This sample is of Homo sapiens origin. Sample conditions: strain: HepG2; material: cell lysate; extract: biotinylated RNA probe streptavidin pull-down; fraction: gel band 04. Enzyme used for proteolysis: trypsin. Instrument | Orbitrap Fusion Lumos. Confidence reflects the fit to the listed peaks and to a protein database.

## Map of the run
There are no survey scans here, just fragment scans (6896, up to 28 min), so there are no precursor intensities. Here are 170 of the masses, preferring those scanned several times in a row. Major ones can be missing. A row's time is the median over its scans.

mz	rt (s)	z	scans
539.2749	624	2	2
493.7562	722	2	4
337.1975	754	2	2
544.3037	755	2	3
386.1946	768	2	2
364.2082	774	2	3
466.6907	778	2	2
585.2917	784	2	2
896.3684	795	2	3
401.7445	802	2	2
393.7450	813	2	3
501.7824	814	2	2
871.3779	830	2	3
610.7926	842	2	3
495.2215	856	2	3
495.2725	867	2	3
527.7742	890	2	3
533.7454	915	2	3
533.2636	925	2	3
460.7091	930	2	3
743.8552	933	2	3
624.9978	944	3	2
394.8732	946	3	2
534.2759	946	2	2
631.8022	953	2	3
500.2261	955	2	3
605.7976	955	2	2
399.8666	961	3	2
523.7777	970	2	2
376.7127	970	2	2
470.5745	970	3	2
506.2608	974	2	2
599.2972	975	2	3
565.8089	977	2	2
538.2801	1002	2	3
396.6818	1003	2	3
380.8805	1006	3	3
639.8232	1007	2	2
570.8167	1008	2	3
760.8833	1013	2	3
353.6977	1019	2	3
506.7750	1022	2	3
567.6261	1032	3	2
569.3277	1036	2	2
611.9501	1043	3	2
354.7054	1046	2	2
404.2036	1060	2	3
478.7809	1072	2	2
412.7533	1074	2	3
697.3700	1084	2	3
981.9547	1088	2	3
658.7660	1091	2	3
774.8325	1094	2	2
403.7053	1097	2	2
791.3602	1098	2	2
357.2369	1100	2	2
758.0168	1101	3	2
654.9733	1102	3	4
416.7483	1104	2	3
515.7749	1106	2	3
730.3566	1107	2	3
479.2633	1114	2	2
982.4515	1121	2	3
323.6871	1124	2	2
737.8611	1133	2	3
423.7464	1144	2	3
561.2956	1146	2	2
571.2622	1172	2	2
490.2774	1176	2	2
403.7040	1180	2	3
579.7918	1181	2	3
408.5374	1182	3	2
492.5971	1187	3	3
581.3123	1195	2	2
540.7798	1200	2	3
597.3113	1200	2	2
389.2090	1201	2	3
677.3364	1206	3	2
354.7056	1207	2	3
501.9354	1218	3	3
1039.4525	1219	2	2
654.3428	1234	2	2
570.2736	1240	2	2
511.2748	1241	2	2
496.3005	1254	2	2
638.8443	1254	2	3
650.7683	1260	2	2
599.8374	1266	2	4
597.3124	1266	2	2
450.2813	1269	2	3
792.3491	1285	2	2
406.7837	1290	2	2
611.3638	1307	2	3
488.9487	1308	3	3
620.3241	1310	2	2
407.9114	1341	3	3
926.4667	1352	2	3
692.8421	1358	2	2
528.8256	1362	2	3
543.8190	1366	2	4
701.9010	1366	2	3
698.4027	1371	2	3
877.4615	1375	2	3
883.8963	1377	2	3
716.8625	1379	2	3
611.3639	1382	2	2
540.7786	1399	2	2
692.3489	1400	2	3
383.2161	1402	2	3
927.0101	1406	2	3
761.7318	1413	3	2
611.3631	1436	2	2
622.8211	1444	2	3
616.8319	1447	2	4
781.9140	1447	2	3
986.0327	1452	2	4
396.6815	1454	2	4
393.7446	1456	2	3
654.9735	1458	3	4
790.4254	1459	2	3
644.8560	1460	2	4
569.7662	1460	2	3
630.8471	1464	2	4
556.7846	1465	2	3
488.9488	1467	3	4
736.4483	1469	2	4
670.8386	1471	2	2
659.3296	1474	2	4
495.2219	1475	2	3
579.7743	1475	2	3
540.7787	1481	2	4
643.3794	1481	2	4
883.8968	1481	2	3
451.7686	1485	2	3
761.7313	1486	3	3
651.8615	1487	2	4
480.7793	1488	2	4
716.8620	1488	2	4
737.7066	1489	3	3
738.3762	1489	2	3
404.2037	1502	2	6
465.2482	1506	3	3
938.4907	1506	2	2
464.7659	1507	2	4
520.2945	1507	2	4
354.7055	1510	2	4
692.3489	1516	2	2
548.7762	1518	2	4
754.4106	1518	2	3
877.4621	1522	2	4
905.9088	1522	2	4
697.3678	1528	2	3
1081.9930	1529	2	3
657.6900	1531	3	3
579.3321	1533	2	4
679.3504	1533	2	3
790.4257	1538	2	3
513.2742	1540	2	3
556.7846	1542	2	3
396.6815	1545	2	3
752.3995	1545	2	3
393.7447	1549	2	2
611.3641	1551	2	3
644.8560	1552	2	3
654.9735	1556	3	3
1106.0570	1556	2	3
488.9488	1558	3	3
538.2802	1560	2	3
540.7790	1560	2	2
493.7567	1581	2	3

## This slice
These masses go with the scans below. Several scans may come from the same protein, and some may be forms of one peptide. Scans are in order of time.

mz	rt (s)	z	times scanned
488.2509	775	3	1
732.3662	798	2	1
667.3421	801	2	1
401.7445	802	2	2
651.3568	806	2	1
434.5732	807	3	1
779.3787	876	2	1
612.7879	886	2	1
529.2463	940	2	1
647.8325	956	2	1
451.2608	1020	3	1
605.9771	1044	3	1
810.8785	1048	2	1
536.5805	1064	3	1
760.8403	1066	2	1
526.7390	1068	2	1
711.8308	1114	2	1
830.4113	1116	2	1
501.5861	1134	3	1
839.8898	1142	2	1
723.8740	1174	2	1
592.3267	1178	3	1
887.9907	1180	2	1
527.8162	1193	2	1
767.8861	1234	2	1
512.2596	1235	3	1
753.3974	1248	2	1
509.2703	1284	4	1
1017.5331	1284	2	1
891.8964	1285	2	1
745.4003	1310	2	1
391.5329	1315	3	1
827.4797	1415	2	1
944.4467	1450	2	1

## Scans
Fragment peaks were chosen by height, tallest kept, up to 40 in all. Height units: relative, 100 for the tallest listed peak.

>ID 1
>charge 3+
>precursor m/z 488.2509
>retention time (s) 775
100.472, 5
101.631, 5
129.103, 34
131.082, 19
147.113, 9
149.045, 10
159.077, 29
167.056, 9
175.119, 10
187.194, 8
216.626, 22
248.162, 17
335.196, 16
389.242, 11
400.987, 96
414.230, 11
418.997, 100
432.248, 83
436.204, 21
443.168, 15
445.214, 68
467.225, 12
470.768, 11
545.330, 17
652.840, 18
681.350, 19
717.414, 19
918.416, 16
Peak identities: y1 at 147.113, y2 at 248.162, y3 at 335.196, y4 at 432.248, y4++ at 216.626, y5 at 545.330, y7 at 717.414, y12++ at 652.840, y13++ at 681.350, b2 at 159.077, b9 at 918.416, y1-H2O at 129.103, y4-H2O at 414.230, a2 at 131.082
Candidate peptides:
1. TGNSEKETALPSTK (0.99)

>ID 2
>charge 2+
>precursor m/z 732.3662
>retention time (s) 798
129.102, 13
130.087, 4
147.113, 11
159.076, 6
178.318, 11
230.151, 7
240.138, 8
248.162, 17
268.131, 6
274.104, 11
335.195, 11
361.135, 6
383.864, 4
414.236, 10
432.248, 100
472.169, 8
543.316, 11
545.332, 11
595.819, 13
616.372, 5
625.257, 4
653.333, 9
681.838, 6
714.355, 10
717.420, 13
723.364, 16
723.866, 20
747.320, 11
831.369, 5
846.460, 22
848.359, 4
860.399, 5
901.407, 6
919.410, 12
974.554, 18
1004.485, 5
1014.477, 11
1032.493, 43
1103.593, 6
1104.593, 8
Against scan 1, the neutral mass is about 0.99 Da heavier. Shared peaks include scan 1's b2, y1, y2, y3, y4, y5 and y7. Shifted by that mass, divided by the ion's charge: that scan's b9 to 919.410, y12++ to 653.333, y13++ to 681.838.
Peak identities: y1 at 147.113, y2 at 248.162, y3 at 335.195, y4 at 432.248, y5 at 545.332, y6 at 616.372, y7 at 717.420, y8 at 846.460, y9 at 974.554, y10 at 1103.593, y11++ at 595.819, y12++ at 653.333, y13++ at 681.838, b2 at 159.076, b3 at 274.104, b4 at 361.135, b7 at 747.320, b8 at 848.359, b9 at 919.410, b10 at 1032.493, y1-H2O at 129.102, y1-NH3 at 130.087, y2-H2O at 230.151, y4-H2O at 414.236, b5-H2O at 472.169, b9-H2O at 901.407, b10-H2O at 1014.477, precursor-H2O++ at 723.364, precursor-H2O++ M+1 at 723.866, y10 M+1 at 1104.593
Candidate peptides:
1. TGN[+0.9840]SEKETALPSTK (0.99)

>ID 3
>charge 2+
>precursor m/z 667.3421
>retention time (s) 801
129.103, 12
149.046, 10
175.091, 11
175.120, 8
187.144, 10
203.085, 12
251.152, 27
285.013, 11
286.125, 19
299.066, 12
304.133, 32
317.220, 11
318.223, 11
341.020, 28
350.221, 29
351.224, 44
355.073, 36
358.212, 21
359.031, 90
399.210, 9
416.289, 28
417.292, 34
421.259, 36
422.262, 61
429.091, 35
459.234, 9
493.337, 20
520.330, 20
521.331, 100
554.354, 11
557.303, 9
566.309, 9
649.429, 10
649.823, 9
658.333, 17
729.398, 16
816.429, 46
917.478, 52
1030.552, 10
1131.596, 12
Peak identities: y3 at 358.212, y7 at 729.398, y8 at 816.429, y9 at 917.478, y9++ at 459.234, y10 at 1030.552, y11 at 1131.596, y11++ at 566.309, b2 at 203.085, b3 at 304.133, y1-H2O at 129.103, y11-H2O++ at 557.303, b3-H2O at 286.125, b4-H2O at 399.210, a2 at 175.091, precursor-H2O++ at 658.333
Candidate peptides:
1. MATLTSGGEKPNK (0.99)

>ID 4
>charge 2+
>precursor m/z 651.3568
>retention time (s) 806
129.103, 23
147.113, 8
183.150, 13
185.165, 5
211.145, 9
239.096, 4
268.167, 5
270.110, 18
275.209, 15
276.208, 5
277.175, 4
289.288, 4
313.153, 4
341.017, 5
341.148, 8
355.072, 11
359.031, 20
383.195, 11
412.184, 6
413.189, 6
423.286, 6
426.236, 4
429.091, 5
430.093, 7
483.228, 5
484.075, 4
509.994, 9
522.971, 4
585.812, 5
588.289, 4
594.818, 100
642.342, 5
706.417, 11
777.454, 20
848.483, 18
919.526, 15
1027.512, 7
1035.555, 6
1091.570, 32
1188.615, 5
Peak identities: y1 at 147.113, y2 at 275.209, y7 at 706.417, y8 at 777.454, y9 at 848.483, y10 at 919.526, y12 at 1091.570, y13 at 1188.615, y13++ at 594.818, b2 at 211.145, b3 at 268.167, b4 at 383.195, b12 at 1027.512, y1-H2O at 129.103, y13-H2O++ at 585.812, a2 at 183.150, internal-PGD at 270.110, internal-PGDA at 341.148, internal-PGDAA at 412.184
Candidate peptides:
1. LPGDAAASSSAVKK (0.99)

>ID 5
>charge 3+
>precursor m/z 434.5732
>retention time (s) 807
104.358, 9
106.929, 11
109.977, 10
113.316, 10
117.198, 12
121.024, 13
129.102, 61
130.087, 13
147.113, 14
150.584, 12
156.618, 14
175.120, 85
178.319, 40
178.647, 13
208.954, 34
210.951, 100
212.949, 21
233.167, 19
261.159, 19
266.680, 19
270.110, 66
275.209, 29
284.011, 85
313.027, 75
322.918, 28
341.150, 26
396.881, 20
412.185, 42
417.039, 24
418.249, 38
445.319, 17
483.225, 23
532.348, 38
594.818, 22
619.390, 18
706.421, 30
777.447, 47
Same neutral mass as scan 4, in a different charge state and at about the same time. Recurring here: that scan's y1, y2, y7, y8 and y13++.
Peak identities: y1 at 147.113, y2 at 275.209, y4 at 445.319, y5 at 532.348, y5++ at 266.680, y6 at 619.390, y7 at 706.421, y8 at 777.447, y13++ at 594.818, y13+++ at 396.881, y1-H2O at 129.102, y1-NH3 at 130.087
Candidate peptides:
1. LPGDAAASSSAVKK (0.99)

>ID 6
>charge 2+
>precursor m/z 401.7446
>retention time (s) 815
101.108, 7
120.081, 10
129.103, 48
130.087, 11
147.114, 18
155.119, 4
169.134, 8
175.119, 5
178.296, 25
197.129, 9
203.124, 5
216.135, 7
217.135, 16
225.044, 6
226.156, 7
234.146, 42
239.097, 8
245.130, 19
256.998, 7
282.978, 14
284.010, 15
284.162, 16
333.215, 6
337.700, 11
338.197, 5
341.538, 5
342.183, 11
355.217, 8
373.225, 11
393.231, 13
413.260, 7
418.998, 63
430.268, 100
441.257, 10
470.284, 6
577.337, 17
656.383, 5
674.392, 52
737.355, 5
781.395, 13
Peak identities: y1 at 147.114, y2 at 234.146, y3 at 333.215, y4 at 430.268, y5 at 577.337, y6 at 674.392, y6++ at 337.700, b2 at 226.156, b3 at 373.225, b4 at 470.284, b6 at 656.383, y1-H2O at 129.103, y1-NH3 at 130.087, y2-H2O at 216.135, b3-H2O at 355.217, a1 at 101.108, precursor-NH3++ at 393.231, internal-PV-CO at 169.134, internal-PV at 197.129, internal-PF-CO at 217.135, internal-PF at 245.130, internal-PVS at 284.162, internal-PFP at 342.183, immonium F at 120.081
Candidate peptides:
1. KPFPVSK (0.99)

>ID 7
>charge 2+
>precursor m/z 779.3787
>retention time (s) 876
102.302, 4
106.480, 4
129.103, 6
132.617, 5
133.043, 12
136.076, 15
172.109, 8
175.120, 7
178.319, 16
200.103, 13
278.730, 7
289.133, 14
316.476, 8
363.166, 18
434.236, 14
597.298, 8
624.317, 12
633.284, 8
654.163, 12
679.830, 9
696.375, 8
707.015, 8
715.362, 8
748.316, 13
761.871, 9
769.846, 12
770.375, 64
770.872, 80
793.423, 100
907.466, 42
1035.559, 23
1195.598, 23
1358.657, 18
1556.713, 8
Peak identities: y1 at 175.120, y4 at 434.236, y5 at 597.298, y6 at 696.375, y7 at 793.423, y8 at 907.466, y9 at 1035.559, y10 at 1195.598, y11 at 1358.657, y11++ at 679.830, y12++ at 715.362, b2 at 200.103, b3 at 363.166, b5-H2O at 633.284, b6-NH3 at 748.316, a2 at 172.109, precursor-H2O++ at 770.375, precursor-NH3++ at 770.872, internal-C[+57.0215]K at 289.133, immonium C(cam) at 133.043, immonium Y at 136.076
Candidate peptides:
1. QAYC[+57.0215]KNPVYTTGR (0.99)

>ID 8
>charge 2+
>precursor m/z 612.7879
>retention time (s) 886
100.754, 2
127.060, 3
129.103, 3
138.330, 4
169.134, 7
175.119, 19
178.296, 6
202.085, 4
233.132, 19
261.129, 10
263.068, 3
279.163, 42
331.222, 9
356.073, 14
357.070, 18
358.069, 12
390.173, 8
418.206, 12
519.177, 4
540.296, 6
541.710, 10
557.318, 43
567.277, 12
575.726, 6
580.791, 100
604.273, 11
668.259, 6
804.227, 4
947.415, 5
Peak identities: y1 at 175.119, y2 at 331.222, y4 at 557.318, y4++ at 279.163, y6++ at 418.206, b2 at 261.129, b3 at 390.173, b5 at 668.259, y4-NH3 at 540.296, y7-NH3 at 947.415, a2 at 233.132, precursor-CH4SO++ at 580.791, precursor-NH3++ at 604.273
Candidate peptides:
1. M[+15.9949]IEYDPERR (0.99)

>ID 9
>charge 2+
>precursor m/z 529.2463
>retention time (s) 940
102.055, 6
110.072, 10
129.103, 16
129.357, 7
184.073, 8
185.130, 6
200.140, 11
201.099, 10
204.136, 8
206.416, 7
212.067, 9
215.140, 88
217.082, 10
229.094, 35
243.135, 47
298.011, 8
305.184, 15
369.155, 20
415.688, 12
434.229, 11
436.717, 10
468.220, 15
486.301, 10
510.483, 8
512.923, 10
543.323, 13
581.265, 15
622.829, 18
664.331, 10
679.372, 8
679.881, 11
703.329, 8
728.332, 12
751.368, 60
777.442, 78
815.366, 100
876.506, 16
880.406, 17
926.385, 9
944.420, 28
Peak identities: y2 at 204.136, y3 at 305.184, y4 at 434.229, y5 at 581.265, y6 at 728.332, y7 at 815.366, y8 at 944.420, b2 at 243.135, y1-H2O at 129.103, y6-CH4SO at 664.331, y7-CH4SO at 751.368, y8-CH4SO at 880.406, a2 at 215.140, internal-ES at 217.082, immonium E at 102.055
Candidate peptides:
1. LESFM[+15.9949]ETGK (0.99)

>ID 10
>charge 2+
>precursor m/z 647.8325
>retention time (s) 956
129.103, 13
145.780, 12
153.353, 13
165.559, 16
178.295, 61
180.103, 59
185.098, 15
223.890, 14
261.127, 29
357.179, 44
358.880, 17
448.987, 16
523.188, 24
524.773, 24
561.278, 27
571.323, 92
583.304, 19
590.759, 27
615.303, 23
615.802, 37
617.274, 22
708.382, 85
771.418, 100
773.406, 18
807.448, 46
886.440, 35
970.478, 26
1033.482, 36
Peak identities: y5 at 571.323, y6 at 708.382, y7 at 807.448, b3 at 357.179, y9-H2O++ at 524.773
Candidate peptides:
1. LDQMVHPVAER (0.90)

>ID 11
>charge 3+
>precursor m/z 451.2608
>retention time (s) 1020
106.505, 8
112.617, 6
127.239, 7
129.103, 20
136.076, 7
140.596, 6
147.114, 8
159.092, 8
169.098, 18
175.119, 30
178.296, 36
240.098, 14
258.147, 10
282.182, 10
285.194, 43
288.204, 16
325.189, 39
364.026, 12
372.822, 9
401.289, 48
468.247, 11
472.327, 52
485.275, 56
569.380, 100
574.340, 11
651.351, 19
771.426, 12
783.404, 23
Peak identities: y1 at 175.119, y2 at 288.204, y3 at 401.289, y4 at 472.327, y5 at 569.380, y5++ at 285.194, b4 at 485.275, b7 at 783.404, b4-NH3 at 468.247, b6-H2O at 651.351, internal-PA at 169.098, internal-PAI at 282.182
Candidate peptides:
1. KLQDPSNPAIIR (0.99)

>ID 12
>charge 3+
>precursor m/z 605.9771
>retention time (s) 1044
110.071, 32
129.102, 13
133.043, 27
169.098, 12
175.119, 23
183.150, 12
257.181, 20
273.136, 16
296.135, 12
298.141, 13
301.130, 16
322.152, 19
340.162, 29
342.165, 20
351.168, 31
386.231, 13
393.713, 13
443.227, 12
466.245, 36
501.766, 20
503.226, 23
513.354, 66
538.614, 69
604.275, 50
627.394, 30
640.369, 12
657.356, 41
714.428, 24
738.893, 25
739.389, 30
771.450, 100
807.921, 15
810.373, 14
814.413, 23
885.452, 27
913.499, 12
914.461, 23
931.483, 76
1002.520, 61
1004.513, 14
Peak identities: y1 at 175.119, y4 at 513.354, y4++ at 257.181, y5 at 627.394, y6 at 714.428, y7 at 771.450, y7++ at 386.231, y8 at 931.483, y8++ at 466.245, y9 at 1002.520, y9++ at 501.766, y12++ at 657.356, y13++ at 738.893, y14+++ at 538.614, b3 at 340.162, b4 at 503.226, b5 at 604.275, b6++ at 351.168, b7 at 814.413, b8 at 885.452, b8++ at 443.227, y8-NH3 at 914.461, b3-H2O at 322.152, b6-H2O++ at 342.165, internal-HY-CO at 273.136, internal-HY at 301.130, immonium H at 110.071, immonium C(cam) at 133.043, y13++ M+1 at 739.389
Candidate peptides:
1. TTHYTPLAC[+57.0215]GSNPLKR (0.99)

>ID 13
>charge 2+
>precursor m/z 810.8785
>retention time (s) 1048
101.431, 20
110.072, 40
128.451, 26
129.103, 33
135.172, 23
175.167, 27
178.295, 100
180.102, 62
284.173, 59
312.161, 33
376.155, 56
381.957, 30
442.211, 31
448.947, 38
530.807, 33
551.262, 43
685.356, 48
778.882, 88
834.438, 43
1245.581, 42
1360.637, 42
Peak identities: y2 at 284.173, y7 at 834.438, y11 at 1360.637, b3 at 376.155, y1-H2O at 129.103, precursor-CH4SO++ at 778.882, immonium H at 110.072
Candidate peptides:
1. LM[+15.9949]DFTYHANIDHK (0.90)

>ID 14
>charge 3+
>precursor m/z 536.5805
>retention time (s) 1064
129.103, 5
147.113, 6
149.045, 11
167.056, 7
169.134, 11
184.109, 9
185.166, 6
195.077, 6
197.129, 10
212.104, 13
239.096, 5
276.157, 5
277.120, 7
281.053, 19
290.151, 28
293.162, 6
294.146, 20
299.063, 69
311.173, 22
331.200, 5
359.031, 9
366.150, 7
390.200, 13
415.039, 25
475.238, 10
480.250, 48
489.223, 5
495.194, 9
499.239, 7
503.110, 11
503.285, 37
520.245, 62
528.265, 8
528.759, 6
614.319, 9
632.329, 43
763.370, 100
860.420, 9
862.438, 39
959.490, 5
Peak identities: b4 at 489.223
Candidate peptides:
1. HDVHFPGHTAM[+15.9949]TEI (0.60)
Looks chimeric with: NPVMELNEK, 2+, precursor 537.27. Ions: y1 at 147.113, b2 at 212.104, y2 at 276.157, b3 at 311.173, y3 at 390.200, y4 at 503.285, y5 at 632.329, y6 at 763.370, y7 at 862.438, y8 at 959.490

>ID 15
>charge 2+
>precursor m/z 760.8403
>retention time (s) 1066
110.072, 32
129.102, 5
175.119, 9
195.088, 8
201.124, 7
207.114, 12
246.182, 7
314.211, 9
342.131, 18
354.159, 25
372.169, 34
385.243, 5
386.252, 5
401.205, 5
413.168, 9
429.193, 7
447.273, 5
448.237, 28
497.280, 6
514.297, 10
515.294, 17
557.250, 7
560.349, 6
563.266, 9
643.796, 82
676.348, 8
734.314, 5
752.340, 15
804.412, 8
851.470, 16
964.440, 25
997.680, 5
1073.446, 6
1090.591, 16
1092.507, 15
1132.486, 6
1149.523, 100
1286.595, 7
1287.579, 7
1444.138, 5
Peak identities: y1 at 175.119, y3 at 448.237, y4 at 563.266, y5 at 676.348, y6 at 804.412, y7 at 964.440, y8 at 1092.507, y9 at 1149.523, y10 at 1286.595, y10++ at 643.796, b3 at 372.169, b4 at 429.193, b5 at 557.250, b9 at 1073.446, y9-NH3 at 1132.486, b3-H2O at 354.159, a2 at 207.114, precursor-NH3++ at 752.340, internal-HG at 195.088, immonium H at 110.072
Candidate peptides:
1. SFHGQC[+57.0215]QLDLC[+57.0215]R (0.99)

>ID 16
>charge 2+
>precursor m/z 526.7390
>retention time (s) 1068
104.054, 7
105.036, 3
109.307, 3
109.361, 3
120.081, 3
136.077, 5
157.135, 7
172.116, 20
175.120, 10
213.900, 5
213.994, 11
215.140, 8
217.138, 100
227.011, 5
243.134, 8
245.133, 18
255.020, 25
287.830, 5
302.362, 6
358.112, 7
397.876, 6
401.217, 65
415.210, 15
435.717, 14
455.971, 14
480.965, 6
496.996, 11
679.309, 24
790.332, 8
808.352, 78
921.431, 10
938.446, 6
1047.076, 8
Peak identities: y1 at 175.120, y3 at 401.217, y5 at 679.309, y6 at 808.352, y7 at 921.431, b2 at 245.133, a2 at 217.138, internal-IE-CO at 215.140, internal-IE at 243.134, immonium M at 104.054, immonium Y at 136.077
Candidate peptides:
1. MIEYDPER (0.99)

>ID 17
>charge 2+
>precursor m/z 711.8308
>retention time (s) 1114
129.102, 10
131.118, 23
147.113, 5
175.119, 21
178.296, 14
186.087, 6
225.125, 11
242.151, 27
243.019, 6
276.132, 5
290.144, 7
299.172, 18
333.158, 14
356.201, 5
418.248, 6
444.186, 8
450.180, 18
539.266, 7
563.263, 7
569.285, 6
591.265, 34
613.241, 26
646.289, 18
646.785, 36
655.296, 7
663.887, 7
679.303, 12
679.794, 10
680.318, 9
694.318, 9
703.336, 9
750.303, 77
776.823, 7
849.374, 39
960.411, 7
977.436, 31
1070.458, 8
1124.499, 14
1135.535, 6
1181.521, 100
Peak identities: y1 at 175.119, y2 at 290.144, y3 at 450.180, y4 at 613.241, y5 at 750.303, y6 at 849.374, y7 at 977.436, y8 at 1124.499, y9 at 1181.521, y9++ at 591.265, y10++ at 655.296, b2 at 242.151, b3 at 299.172, y7-NH3 at 960.411, y10-H2O++ at 646.289, y10-NH3++ at 646.785, b2-NH3 at 225.125, internal-QG at 186.087, internal-QGF at 333.158
Candidate peptides:
1. IQGFQVHYC[+57.0215]DR (0.99)

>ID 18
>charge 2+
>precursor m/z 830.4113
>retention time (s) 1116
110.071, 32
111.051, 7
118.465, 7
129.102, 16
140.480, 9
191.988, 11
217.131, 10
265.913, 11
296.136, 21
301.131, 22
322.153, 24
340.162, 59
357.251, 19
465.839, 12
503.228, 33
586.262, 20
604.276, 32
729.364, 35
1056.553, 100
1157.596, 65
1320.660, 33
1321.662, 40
Compared with scan 12, the neutral mass is about 156.10 Da lighter. The peaks in common include scan 12's b3, b4 and b5. Shifted by that mass: that scan's y4 to 357.251 (y3 here).
Peak identities: y3 at 357.251, y10 at 1056.553, y11 at 1157.596, y12 at 1320.660, y13++ at 729.364, b3 at 340.162, b4 at 503.228, b5 at 604.276, y1-H2O at 129.102, b3-H2O at 322.153, b5-H2O at 586.262, internal-HY at 301.131, immonium H at 110.071, y12 M+1 at 1321.662
Candidate peptides:
1. TTHYTPLAC[+57.0215]GSNPLK (0.90)

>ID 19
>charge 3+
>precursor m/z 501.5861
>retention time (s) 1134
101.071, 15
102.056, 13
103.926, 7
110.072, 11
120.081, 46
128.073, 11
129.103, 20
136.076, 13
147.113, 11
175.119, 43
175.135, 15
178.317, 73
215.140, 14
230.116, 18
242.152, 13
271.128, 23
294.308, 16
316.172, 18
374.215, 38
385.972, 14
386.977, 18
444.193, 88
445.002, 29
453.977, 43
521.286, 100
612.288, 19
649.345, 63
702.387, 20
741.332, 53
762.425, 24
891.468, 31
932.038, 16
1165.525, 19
Peak identities: nothing assigned
Candidate peptides: no reliable match

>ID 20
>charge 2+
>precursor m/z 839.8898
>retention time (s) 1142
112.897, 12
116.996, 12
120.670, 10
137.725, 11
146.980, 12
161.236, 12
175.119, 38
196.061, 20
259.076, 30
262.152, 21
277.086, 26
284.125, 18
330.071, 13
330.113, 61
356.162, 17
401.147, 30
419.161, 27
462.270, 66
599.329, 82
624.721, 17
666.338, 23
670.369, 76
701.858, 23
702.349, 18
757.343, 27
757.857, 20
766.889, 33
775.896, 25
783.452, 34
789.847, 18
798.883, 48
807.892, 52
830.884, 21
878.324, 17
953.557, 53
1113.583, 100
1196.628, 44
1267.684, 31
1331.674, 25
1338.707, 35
Peak identities: y1 at 175.119, y2 at 262.152, y4 at 462.270, y5 at 599.329, y6 at 670.369, y7 at 783.452, y9 at 953.557, y10 at 1113.583, y12 at 1331.674, y12++ at 666.338, y13++ at 701.858, b2 at 277.086, b4 at 419.161, y11-CH4SO at 1196.628, y13-CH4SO at 1338.707, b2-H2O at 259.076, b3-CH4SO at 284.125, b3-H2O at 330.113, b4-H2O at 401.147, b8-H2O at 878.324, precursor-CH4SO++ at 807.892, precursor-H2O++ at 830.884
Candidate peptides:
1. EM[+15.9949]AAM[+15.9949]C[+57.0215]LGLAHSLSR (0.99)

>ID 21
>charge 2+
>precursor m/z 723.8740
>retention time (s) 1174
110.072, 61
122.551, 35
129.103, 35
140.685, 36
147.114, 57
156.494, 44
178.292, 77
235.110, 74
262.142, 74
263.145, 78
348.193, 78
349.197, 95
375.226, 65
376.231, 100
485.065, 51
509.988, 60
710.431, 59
Peak identities: nothing assigned
Candidate peptides: unassigned

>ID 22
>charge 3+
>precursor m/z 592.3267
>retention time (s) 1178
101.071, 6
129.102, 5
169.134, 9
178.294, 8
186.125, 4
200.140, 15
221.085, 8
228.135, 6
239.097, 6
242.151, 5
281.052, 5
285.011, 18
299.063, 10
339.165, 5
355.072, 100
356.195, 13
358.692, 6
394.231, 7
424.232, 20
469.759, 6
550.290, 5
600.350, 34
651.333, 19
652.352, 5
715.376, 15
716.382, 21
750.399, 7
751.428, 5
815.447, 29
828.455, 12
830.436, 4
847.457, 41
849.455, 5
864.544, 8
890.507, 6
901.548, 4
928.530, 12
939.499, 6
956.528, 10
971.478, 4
Peak identities: y5 at 550.290, y6 at 651.333, y7 at 750.399, y8 at 847.457, y8++ at 424.232, b6 at 716.382, b6++ at 358.692, b7 at 815.447, b8 at 928.530, y1-H2O at 129.102, y8-NH3 at 830.436
Candidate peptides:
1. IRM[+15.9949]GLEVIPVTSTTNK (0.90)

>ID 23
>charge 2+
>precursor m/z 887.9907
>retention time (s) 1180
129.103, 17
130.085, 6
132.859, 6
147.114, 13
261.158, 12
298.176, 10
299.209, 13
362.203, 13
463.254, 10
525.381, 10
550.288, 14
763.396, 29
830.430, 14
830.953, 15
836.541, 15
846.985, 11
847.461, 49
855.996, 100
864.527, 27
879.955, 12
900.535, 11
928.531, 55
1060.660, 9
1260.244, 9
The same neutral mass as scan 22, at another charge and at about the same time. The peaks in common include that scan's b8, y5 and y8.
Peak identities: y1 at 147.114, y2 at 261.158, y3 at 362.203, y4 at 463.254, y5 at 550.288, y8 at 847.461, b8 at 928.531, y1-H2O at 129.103, y1-NH3 at 130.085, y8-NH3 at 830.430, b10-CH4SO at 1060.660, a8 at 900.535, precursor-CH4SO++ at 855.996, internal-PVT at 298.176
Candidate peptides:
1. IRM[+15.9949]GLEVIPVTSTTNK (0.90)

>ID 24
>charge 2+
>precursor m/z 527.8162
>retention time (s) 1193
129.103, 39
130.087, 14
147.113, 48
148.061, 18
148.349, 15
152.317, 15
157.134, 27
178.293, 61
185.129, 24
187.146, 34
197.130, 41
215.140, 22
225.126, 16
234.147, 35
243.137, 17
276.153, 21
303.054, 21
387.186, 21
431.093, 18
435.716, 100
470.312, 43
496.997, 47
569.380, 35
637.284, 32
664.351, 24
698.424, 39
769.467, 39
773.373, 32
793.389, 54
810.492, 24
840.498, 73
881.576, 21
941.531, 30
Peak identities: nothing assigned
Candidate peptides: none found

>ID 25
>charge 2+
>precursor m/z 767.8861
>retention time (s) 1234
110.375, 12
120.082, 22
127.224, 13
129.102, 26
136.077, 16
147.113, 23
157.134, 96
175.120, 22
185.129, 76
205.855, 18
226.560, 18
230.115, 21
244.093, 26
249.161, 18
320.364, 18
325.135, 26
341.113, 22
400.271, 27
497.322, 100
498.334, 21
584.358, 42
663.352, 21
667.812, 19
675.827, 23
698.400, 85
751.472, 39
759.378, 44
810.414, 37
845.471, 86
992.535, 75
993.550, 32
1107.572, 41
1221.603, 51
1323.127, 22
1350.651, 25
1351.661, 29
Peak identities: y1 at 147.113, y3 at 400.271, y4 at 497.322, y5 at 584.358, y6 at 698.400, y7 at 845.471, y8 at 992.535, y9 at 1107.572, y10 at 1221.603, y11 at 1350.651, y11++ at 675.827, b2 at 185.129, y1-H2O at 129.102, a2 at 157.134, precursor-NH3++ at 759.378, internal-EN at 244.093, immonium F at 120.082, y11 M+1 at 1351.661
Candidate peptides:
1. ALENDFFNSPPRK (0.99)

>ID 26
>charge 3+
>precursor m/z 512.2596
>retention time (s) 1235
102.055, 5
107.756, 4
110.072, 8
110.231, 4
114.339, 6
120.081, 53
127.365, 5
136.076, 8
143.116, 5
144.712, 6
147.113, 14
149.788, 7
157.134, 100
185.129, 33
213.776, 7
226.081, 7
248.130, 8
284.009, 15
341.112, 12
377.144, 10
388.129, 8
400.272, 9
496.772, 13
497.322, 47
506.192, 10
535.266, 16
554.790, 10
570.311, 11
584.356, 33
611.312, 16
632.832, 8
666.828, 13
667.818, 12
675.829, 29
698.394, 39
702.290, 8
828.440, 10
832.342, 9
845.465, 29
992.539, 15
The same neutral mass as scan 25, at another charge and at about the same time. The peaks in common include that scan's y1, y3, y4, y5, y6, y7, y8 and y11++.
Peak identities: y1 at 147.113, y3 at 400.272, y4 at 497.322, y5 at 584.356, y6 at 698.394, y7 at 845.465, y8 at 992.539, y8++ at 496.772, y10++ at 611.312, y11++ at 675.829, b2 at 185.129, y7-NH3 at 828.440, y11-H2O++ at 666.828, a2 at 157.134, internal-ENDF at 506.192, immonium E at 102.055, immonium F at 120.081
Candidate peptides:
1. ALENDFFNSPPRK (0.99)

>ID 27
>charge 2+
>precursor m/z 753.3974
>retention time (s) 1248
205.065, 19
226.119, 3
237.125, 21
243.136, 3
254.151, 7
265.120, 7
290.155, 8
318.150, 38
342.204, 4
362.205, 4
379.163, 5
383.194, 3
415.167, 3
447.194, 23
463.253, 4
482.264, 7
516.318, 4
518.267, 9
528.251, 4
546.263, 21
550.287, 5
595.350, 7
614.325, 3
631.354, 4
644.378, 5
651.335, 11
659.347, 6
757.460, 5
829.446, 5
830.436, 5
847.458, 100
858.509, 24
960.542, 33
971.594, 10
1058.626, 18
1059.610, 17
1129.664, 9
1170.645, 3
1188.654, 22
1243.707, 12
Relative to scan 22, the neutral mass is about 269.18 Da lighter. Shared peaks include that scan's y5, y6 and y8. Moved by the same mass: that scan's b6 to 447.194 (b4 here), b7 to 546.263 (b5 here), b8 to 659.347 (b6 here).
Peak identities: y3 at 362.205, y4 at 463.253, y5 at 550.287, y6 at 651.335, y8 at 847.458, y9 at 960.542, y10 at 1059.610, y11 at 1188.654, b2 at 205.065, b3 at 318.150, b4 at 447.194, b5 at 546.263, b6 at 659.347, y8-H2O at 829.446, y8-NH3 at 830.436, y11-H2O at 1170.645, b3-CH4SO at 254.151, b4-CH4SO at 383.194, b5-CH4SO at 482.264, b5-H2O at 528.251, b6-CH4SO at 595.350, a3 at 290.155, a5 at 518.267, a6 at 631.354, internal-LE at 243.136, internal-LEV at 342.204
Candidate peptides:
1. M[+15.9949]GLEVIPVTSTTNK (0.99)

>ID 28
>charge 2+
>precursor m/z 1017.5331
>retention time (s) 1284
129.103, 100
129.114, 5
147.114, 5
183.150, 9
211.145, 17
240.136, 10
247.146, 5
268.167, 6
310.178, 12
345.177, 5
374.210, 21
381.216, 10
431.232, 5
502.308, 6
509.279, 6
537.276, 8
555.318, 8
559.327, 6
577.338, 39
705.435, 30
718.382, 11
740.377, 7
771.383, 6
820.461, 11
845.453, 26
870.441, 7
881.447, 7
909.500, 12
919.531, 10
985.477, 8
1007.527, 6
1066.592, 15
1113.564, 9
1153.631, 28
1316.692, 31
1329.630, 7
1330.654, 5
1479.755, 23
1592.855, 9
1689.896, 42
Peak identities: y1 at 147.114, y2 at 310.178, y3 at 381.216, y5 at 577.338, y6 at 705.435, y7 at 820.461, y8 at 919.531, y9 at 1066.592, y10 at 1153.631, y11 at 1316.692, y12 at 1479.755, y12++ at 740.377, y13 at 1592.855, y14 at 1689.896, y14++ at 845.453, y15++ at 909.500, b3 at 345.177, b5 at 555.318, b6 at 718.382, b7 at 881.447, b11 at 1329.630, y1-H2O at 129.103, internal-PL-CO at 183.150, internal-PL at 211.145, internal-FV at 247.146, internal-PVA at 268.167, internal-PLY at 374.210, internal-PVAY at 431.232, internal-KPLY at 502.308, internal-PLYY at 537.276
Candidate peptides:
1. SEKPLYYSFVDKPVAYK (0.99)

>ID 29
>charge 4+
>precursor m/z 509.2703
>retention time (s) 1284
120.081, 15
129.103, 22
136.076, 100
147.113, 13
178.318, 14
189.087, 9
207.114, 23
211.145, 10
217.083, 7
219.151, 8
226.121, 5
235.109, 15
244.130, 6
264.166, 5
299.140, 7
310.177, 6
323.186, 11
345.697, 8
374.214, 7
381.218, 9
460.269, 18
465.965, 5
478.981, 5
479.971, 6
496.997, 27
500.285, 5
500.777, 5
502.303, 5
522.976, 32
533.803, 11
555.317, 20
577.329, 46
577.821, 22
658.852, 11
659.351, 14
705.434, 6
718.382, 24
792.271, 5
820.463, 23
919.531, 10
Same neutral mass as scan 28, in a different charge state and at about the same time. Recurring here: that scan's b5, b6, y1, y2, y3, y6, y7 and y8.
Peak identities: y1 at 147.113, y2 at 310.177, y3 at 381.218, y6 at 705.434, y7 at 820.463, y8 at 919.531, y8++ at 460.269, y9++ at 533.803, y11++ at 658.852, b2 at 217.083, b5 at 555.317, b6 at 718.382, y1-H2O at 129.103, a2 at 189.087, internal-SF-CO at 207.114, internal-PL at 211.145, internal-SF at 235.109, internal-DK at 244.130, internal-KPLY at 502.303, immonium F at 120.081, immonium Y at 136.076, y11++ M+1 at 659.351
Candidate peptides:
1. SEKPLYYSFVDKPVAYK (0.99)

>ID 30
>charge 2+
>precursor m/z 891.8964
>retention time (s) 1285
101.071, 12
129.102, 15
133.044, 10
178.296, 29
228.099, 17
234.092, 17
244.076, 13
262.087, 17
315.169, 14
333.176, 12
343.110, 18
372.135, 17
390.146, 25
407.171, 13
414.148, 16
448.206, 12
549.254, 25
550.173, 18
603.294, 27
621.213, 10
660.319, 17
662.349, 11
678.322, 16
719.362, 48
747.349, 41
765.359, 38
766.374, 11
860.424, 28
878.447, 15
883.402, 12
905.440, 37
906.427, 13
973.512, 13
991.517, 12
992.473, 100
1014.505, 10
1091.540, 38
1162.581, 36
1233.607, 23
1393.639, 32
Peak identities: y3 at 333.176, y4 at 448.206, y5 at 549.254, y7 at 719.362, y8 at 905.440, y9 at 992.473, y10 at 1091.540, y11 at 1162.581, y12 at 1233.607, y13 at 1393.639, b2 at 262.087, b3 at 390.146, b4 at 550.173, b5 at 621.213, y1-H2O at 129.102, y3-H2O at 315.169, b2-H2O at 244.076, b3-H2O at 372.135, a1 at 133.044, a2 at 234.092, immonium Q at 101.071
Candidate peptides:
1. C[+57.0215]TQC[+57.0215]AAVSWGLTDEGK (0.99)

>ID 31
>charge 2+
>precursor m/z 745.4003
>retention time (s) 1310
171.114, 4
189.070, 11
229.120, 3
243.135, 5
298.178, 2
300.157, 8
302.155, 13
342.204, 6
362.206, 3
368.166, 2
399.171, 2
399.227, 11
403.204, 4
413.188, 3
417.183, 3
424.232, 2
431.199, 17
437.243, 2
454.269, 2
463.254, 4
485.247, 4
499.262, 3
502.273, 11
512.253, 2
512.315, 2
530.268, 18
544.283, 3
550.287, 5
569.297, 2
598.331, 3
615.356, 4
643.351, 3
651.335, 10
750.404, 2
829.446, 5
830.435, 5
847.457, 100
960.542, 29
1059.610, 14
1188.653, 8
Against scan 27, this peptide measures about 15.99 Da lighter. Recurring here: that scan's y3, y4, y5, y6, y8, y9, y10 and y11. Moved by the same mass: scan 27's b2 to 189.070, b3 to 302.155, b4 to 431.199, b5 to 530.268, b6 to 643.351.
Peak identities: y3 at 362.206, y4 at 463.254, y5 at 550.287, y6 at 651.335, y7 at 750.404, y8 at 847.457, y8++ at 424.232, y9 at 960.542, y10 at 1059.610, y11 at 1188.653, b2 at 189.070, b3 at 302.155, b4 at 431.199, b5 at 530.268, b6 at 643.351, y8-H2O at 829.446, y8-NH3 at 830.435, b4-H2O at 413.188, b5-H2O at 512.253, a4 at 403.204, a5 at 502.273, a6 at 615.356, internal-GL at 171.114, internal-EV at 229.120, internal-LE at 243.135, internal-PVT at 298.178, internal-GLE at 300.157, internal-LEV at 342.204, internal-GLEV at 399.227
Candidate peptides:
1. MGLEVIPVTSTTNK (0.99)

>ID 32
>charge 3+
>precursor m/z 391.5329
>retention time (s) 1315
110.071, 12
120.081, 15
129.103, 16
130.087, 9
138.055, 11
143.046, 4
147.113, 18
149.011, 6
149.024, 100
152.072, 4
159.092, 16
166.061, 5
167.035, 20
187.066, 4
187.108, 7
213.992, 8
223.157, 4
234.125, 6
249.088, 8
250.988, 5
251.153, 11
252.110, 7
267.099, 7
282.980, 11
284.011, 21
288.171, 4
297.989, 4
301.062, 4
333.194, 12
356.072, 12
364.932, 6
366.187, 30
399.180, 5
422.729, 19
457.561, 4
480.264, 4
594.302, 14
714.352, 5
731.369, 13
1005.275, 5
Peak identities: y1 at 147.113, y2 at 333.194, y3 at 480.264, y4 at 594.302, y5 at 731.369, y5++ at 366.187, y6++ at 422.729, y1-H2O at 129.103, y1-NH3 at 130.087, y5-NH3 at 714.352, internal-HNF at 399.180, immonium H at 110.071, immonium F at 120.081, immonium W at 159.092
Candidate peptides:
1. NDVLHNFWK (0.99)

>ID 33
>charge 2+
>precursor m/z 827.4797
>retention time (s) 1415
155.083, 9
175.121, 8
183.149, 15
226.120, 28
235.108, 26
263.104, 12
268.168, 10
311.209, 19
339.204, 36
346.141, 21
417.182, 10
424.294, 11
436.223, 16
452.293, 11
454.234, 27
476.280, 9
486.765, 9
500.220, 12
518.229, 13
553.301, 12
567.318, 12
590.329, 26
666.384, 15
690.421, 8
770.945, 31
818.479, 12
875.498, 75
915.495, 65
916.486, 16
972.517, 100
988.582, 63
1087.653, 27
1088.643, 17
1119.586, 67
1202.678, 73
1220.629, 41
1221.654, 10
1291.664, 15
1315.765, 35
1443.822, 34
Peak identities: y1 at 175.121, y4 at 476.280, y6 at 690.421, y7 at 818.479, y8 at 875.498, y9 at 988.582, y10 at 1087.653, y11 at 1202.678, y12 at 1315.765, y14 at 1443.822, y15++ at 770.945, b3 at 268.168, b4 at 339.204, b5 at 452.293, b6 at 567.318, b7 at 666.384, a2 at 183.149, a4 at 311.209, a5 at 424.294, internal-PG at 155.083, internal-PGA at 226.120, internal-PGAID at 454.234, internal-PGAIDV at 553.301
Candidate peptides:
1. LPGAIDVIGQTITISR (0.99)
Looks chimeric with: DFTATFGPLDSLNTR, 2+, precursor 827.91. Ions: b2 at 263.104, y5 at 590.329, y8 at 915.495, y9 at 972.517, y10 at 1119.586, y11 at 1220.629, y12 at 1291.664

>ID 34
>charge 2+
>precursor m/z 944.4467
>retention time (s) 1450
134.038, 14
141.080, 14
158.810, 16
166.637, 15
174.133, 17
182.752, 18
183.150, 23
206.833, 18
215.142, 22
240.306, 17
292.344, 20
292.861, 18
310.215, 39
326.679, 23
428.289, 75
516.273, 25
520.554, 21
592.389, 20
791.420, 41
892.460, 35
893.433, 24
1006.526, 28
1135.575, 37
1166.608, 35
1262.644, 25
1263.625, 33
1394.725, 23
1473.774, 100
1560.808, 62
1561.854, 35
Peak identities: y4 at 428.289, y7 at 791.420, y10 at 1166.608, y12 at 1394.725
Candidate peptides:
1. MTGM[+15.9949]GEVDFLTFDPIAK (0.65)
2. M[+15.9949]TGMGEVDFLTFDPIAK (0.20)

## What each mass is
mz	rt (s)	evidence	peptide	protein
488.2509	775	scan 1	TGNSEKETALPSTK	FIP1L1
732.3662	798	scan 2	TGN[+0.9840]SEKETALPSTK	FIP1L1
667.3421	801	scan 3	MATLTSGGEKPNK	GPATCH4
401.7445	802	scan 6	KPFPVSK	TAF1B
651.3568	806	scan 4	LPGDAAASSSAVKK	RRN3
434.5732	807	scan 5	LPGDAAASSSAVKK	RRN3
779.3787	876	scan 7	QAYC[+57.0215]KNPVYTTGR	TAF1B
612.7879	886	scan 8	M[+15.9949]IEYDPERR	DKC1
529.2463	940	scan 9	LESFM[+15.9949]ETGK	PRKRA
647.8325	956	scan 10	LDQMVHPVAER	RRN3
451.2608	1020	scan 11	KLQDPSNPAIIR	RRN3 (or a close relative)
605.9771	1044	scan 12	TTHYTPLAC[+57.0215]GSNPLKR	DKC1
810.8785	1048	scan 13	LM[+15.9949]DFTYHANIDHK	ZC3H7A
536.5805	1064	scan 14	HDVHFPGHTAM[+15.9949]TEI (uncertain)	EPB41L5, if the peptide is right
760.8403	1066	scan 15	SFHGQC[+57.0215]QLDLC[+57.0215]R	ZC3H7A
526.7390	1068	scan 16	MIEYDPER	DKC1
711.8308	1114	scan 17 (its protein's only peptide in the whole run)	IQGFQVHYC[+57.0215]DR	STAU2 (rests on one peptide)
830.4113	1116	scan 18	TTHYTPLAC[+57.0215]GSNPLK	DKC1
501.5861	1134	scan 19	not assigned	-
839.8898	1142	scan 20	EM[+15.9949]AAM[+15.9949]C[+57.0215]LGLAHSLSR	NOP58
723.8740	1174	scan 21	not assigned	-
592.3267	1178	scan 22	IRM[+15.9949]GLEVIPVTSTTNK	FIP1L1
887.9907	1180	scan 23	IRM[+15.9949]GLEVIPVTSTTNK	FIP1L1
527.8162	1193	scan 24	not assigned	-
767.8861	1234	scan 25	ALENDFFNSPPRK	RRN3 (or a close relative)
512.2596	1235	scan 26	ALENDFFNSPPRK	RRN3 (or a close relative)
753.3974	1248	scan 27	M[+15.9949]GLEVIPVTSTTNK	FIP1L1
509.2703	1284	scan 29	SEKPLYYSFVDKPVAYK	TAF1B
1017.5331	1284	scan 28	SEKPLYYSFVDKPVAYK	TAF1B
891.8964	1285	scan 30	C[+57.0215]TQC[+57.0215]AAVSWGLTDEGK	TAF1B
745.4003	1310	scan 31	MGLEVIPVTSTTNK	FIP1L1
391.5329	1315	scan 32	NDVLHNFWK	TAF1B
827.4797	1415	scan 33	LPGAIDVIGQTITISR	FIP1L1
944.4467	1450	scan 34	MTGM[+15.9949]GEVDFLTFDPIAK (site uncertain)	TAF1B

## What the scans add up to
- Scans 1, 2, 22, 23, 27, 31 and 33: 4 peptides of Pre-mRNA 3'-end-processing factor FIP1 (FIP1L1, Q6UN15). These scans cover residues 195-210, 241-254 and 310-325 of its 594 residues.
- Scans 4, 5, 10, 11, 25 and 26: 4 peptides of RNA polymerase I-specific transcription initiation factor RRN3 (RRN3, Q9NYV6). These scans cover residues 10-23, 36-48, 303-313 and 389-400 of its 651 residues. 2 of the peptides could also come from a close relative.
- Scans 6, 7, 28, 29, 30, 32 and 34: 6 peptides of TATA box-binding protein-associated factor RNA polymerase I subunit B (TAF1B, Q53T94). These scans cover residues 13-28, 102-110, 118-130, 174-180, 331-347 and 429-445 of its 588 residues.
- Scans 8, 12, 16 and 18: 4 peptides of H/ACA ribonucleoprotein complex subunit DKC1 (DKC1, O60832). These scans cover residues 66-81 and 204-212 of its 514 residues.
- Scans 13 and 15: 2 peptides of Zinc finger CCCH domain-containing protein 7A (ZC3H7A, Q8IWR0). These scans cover residues 457-469 and 625-636 of its 971 residues.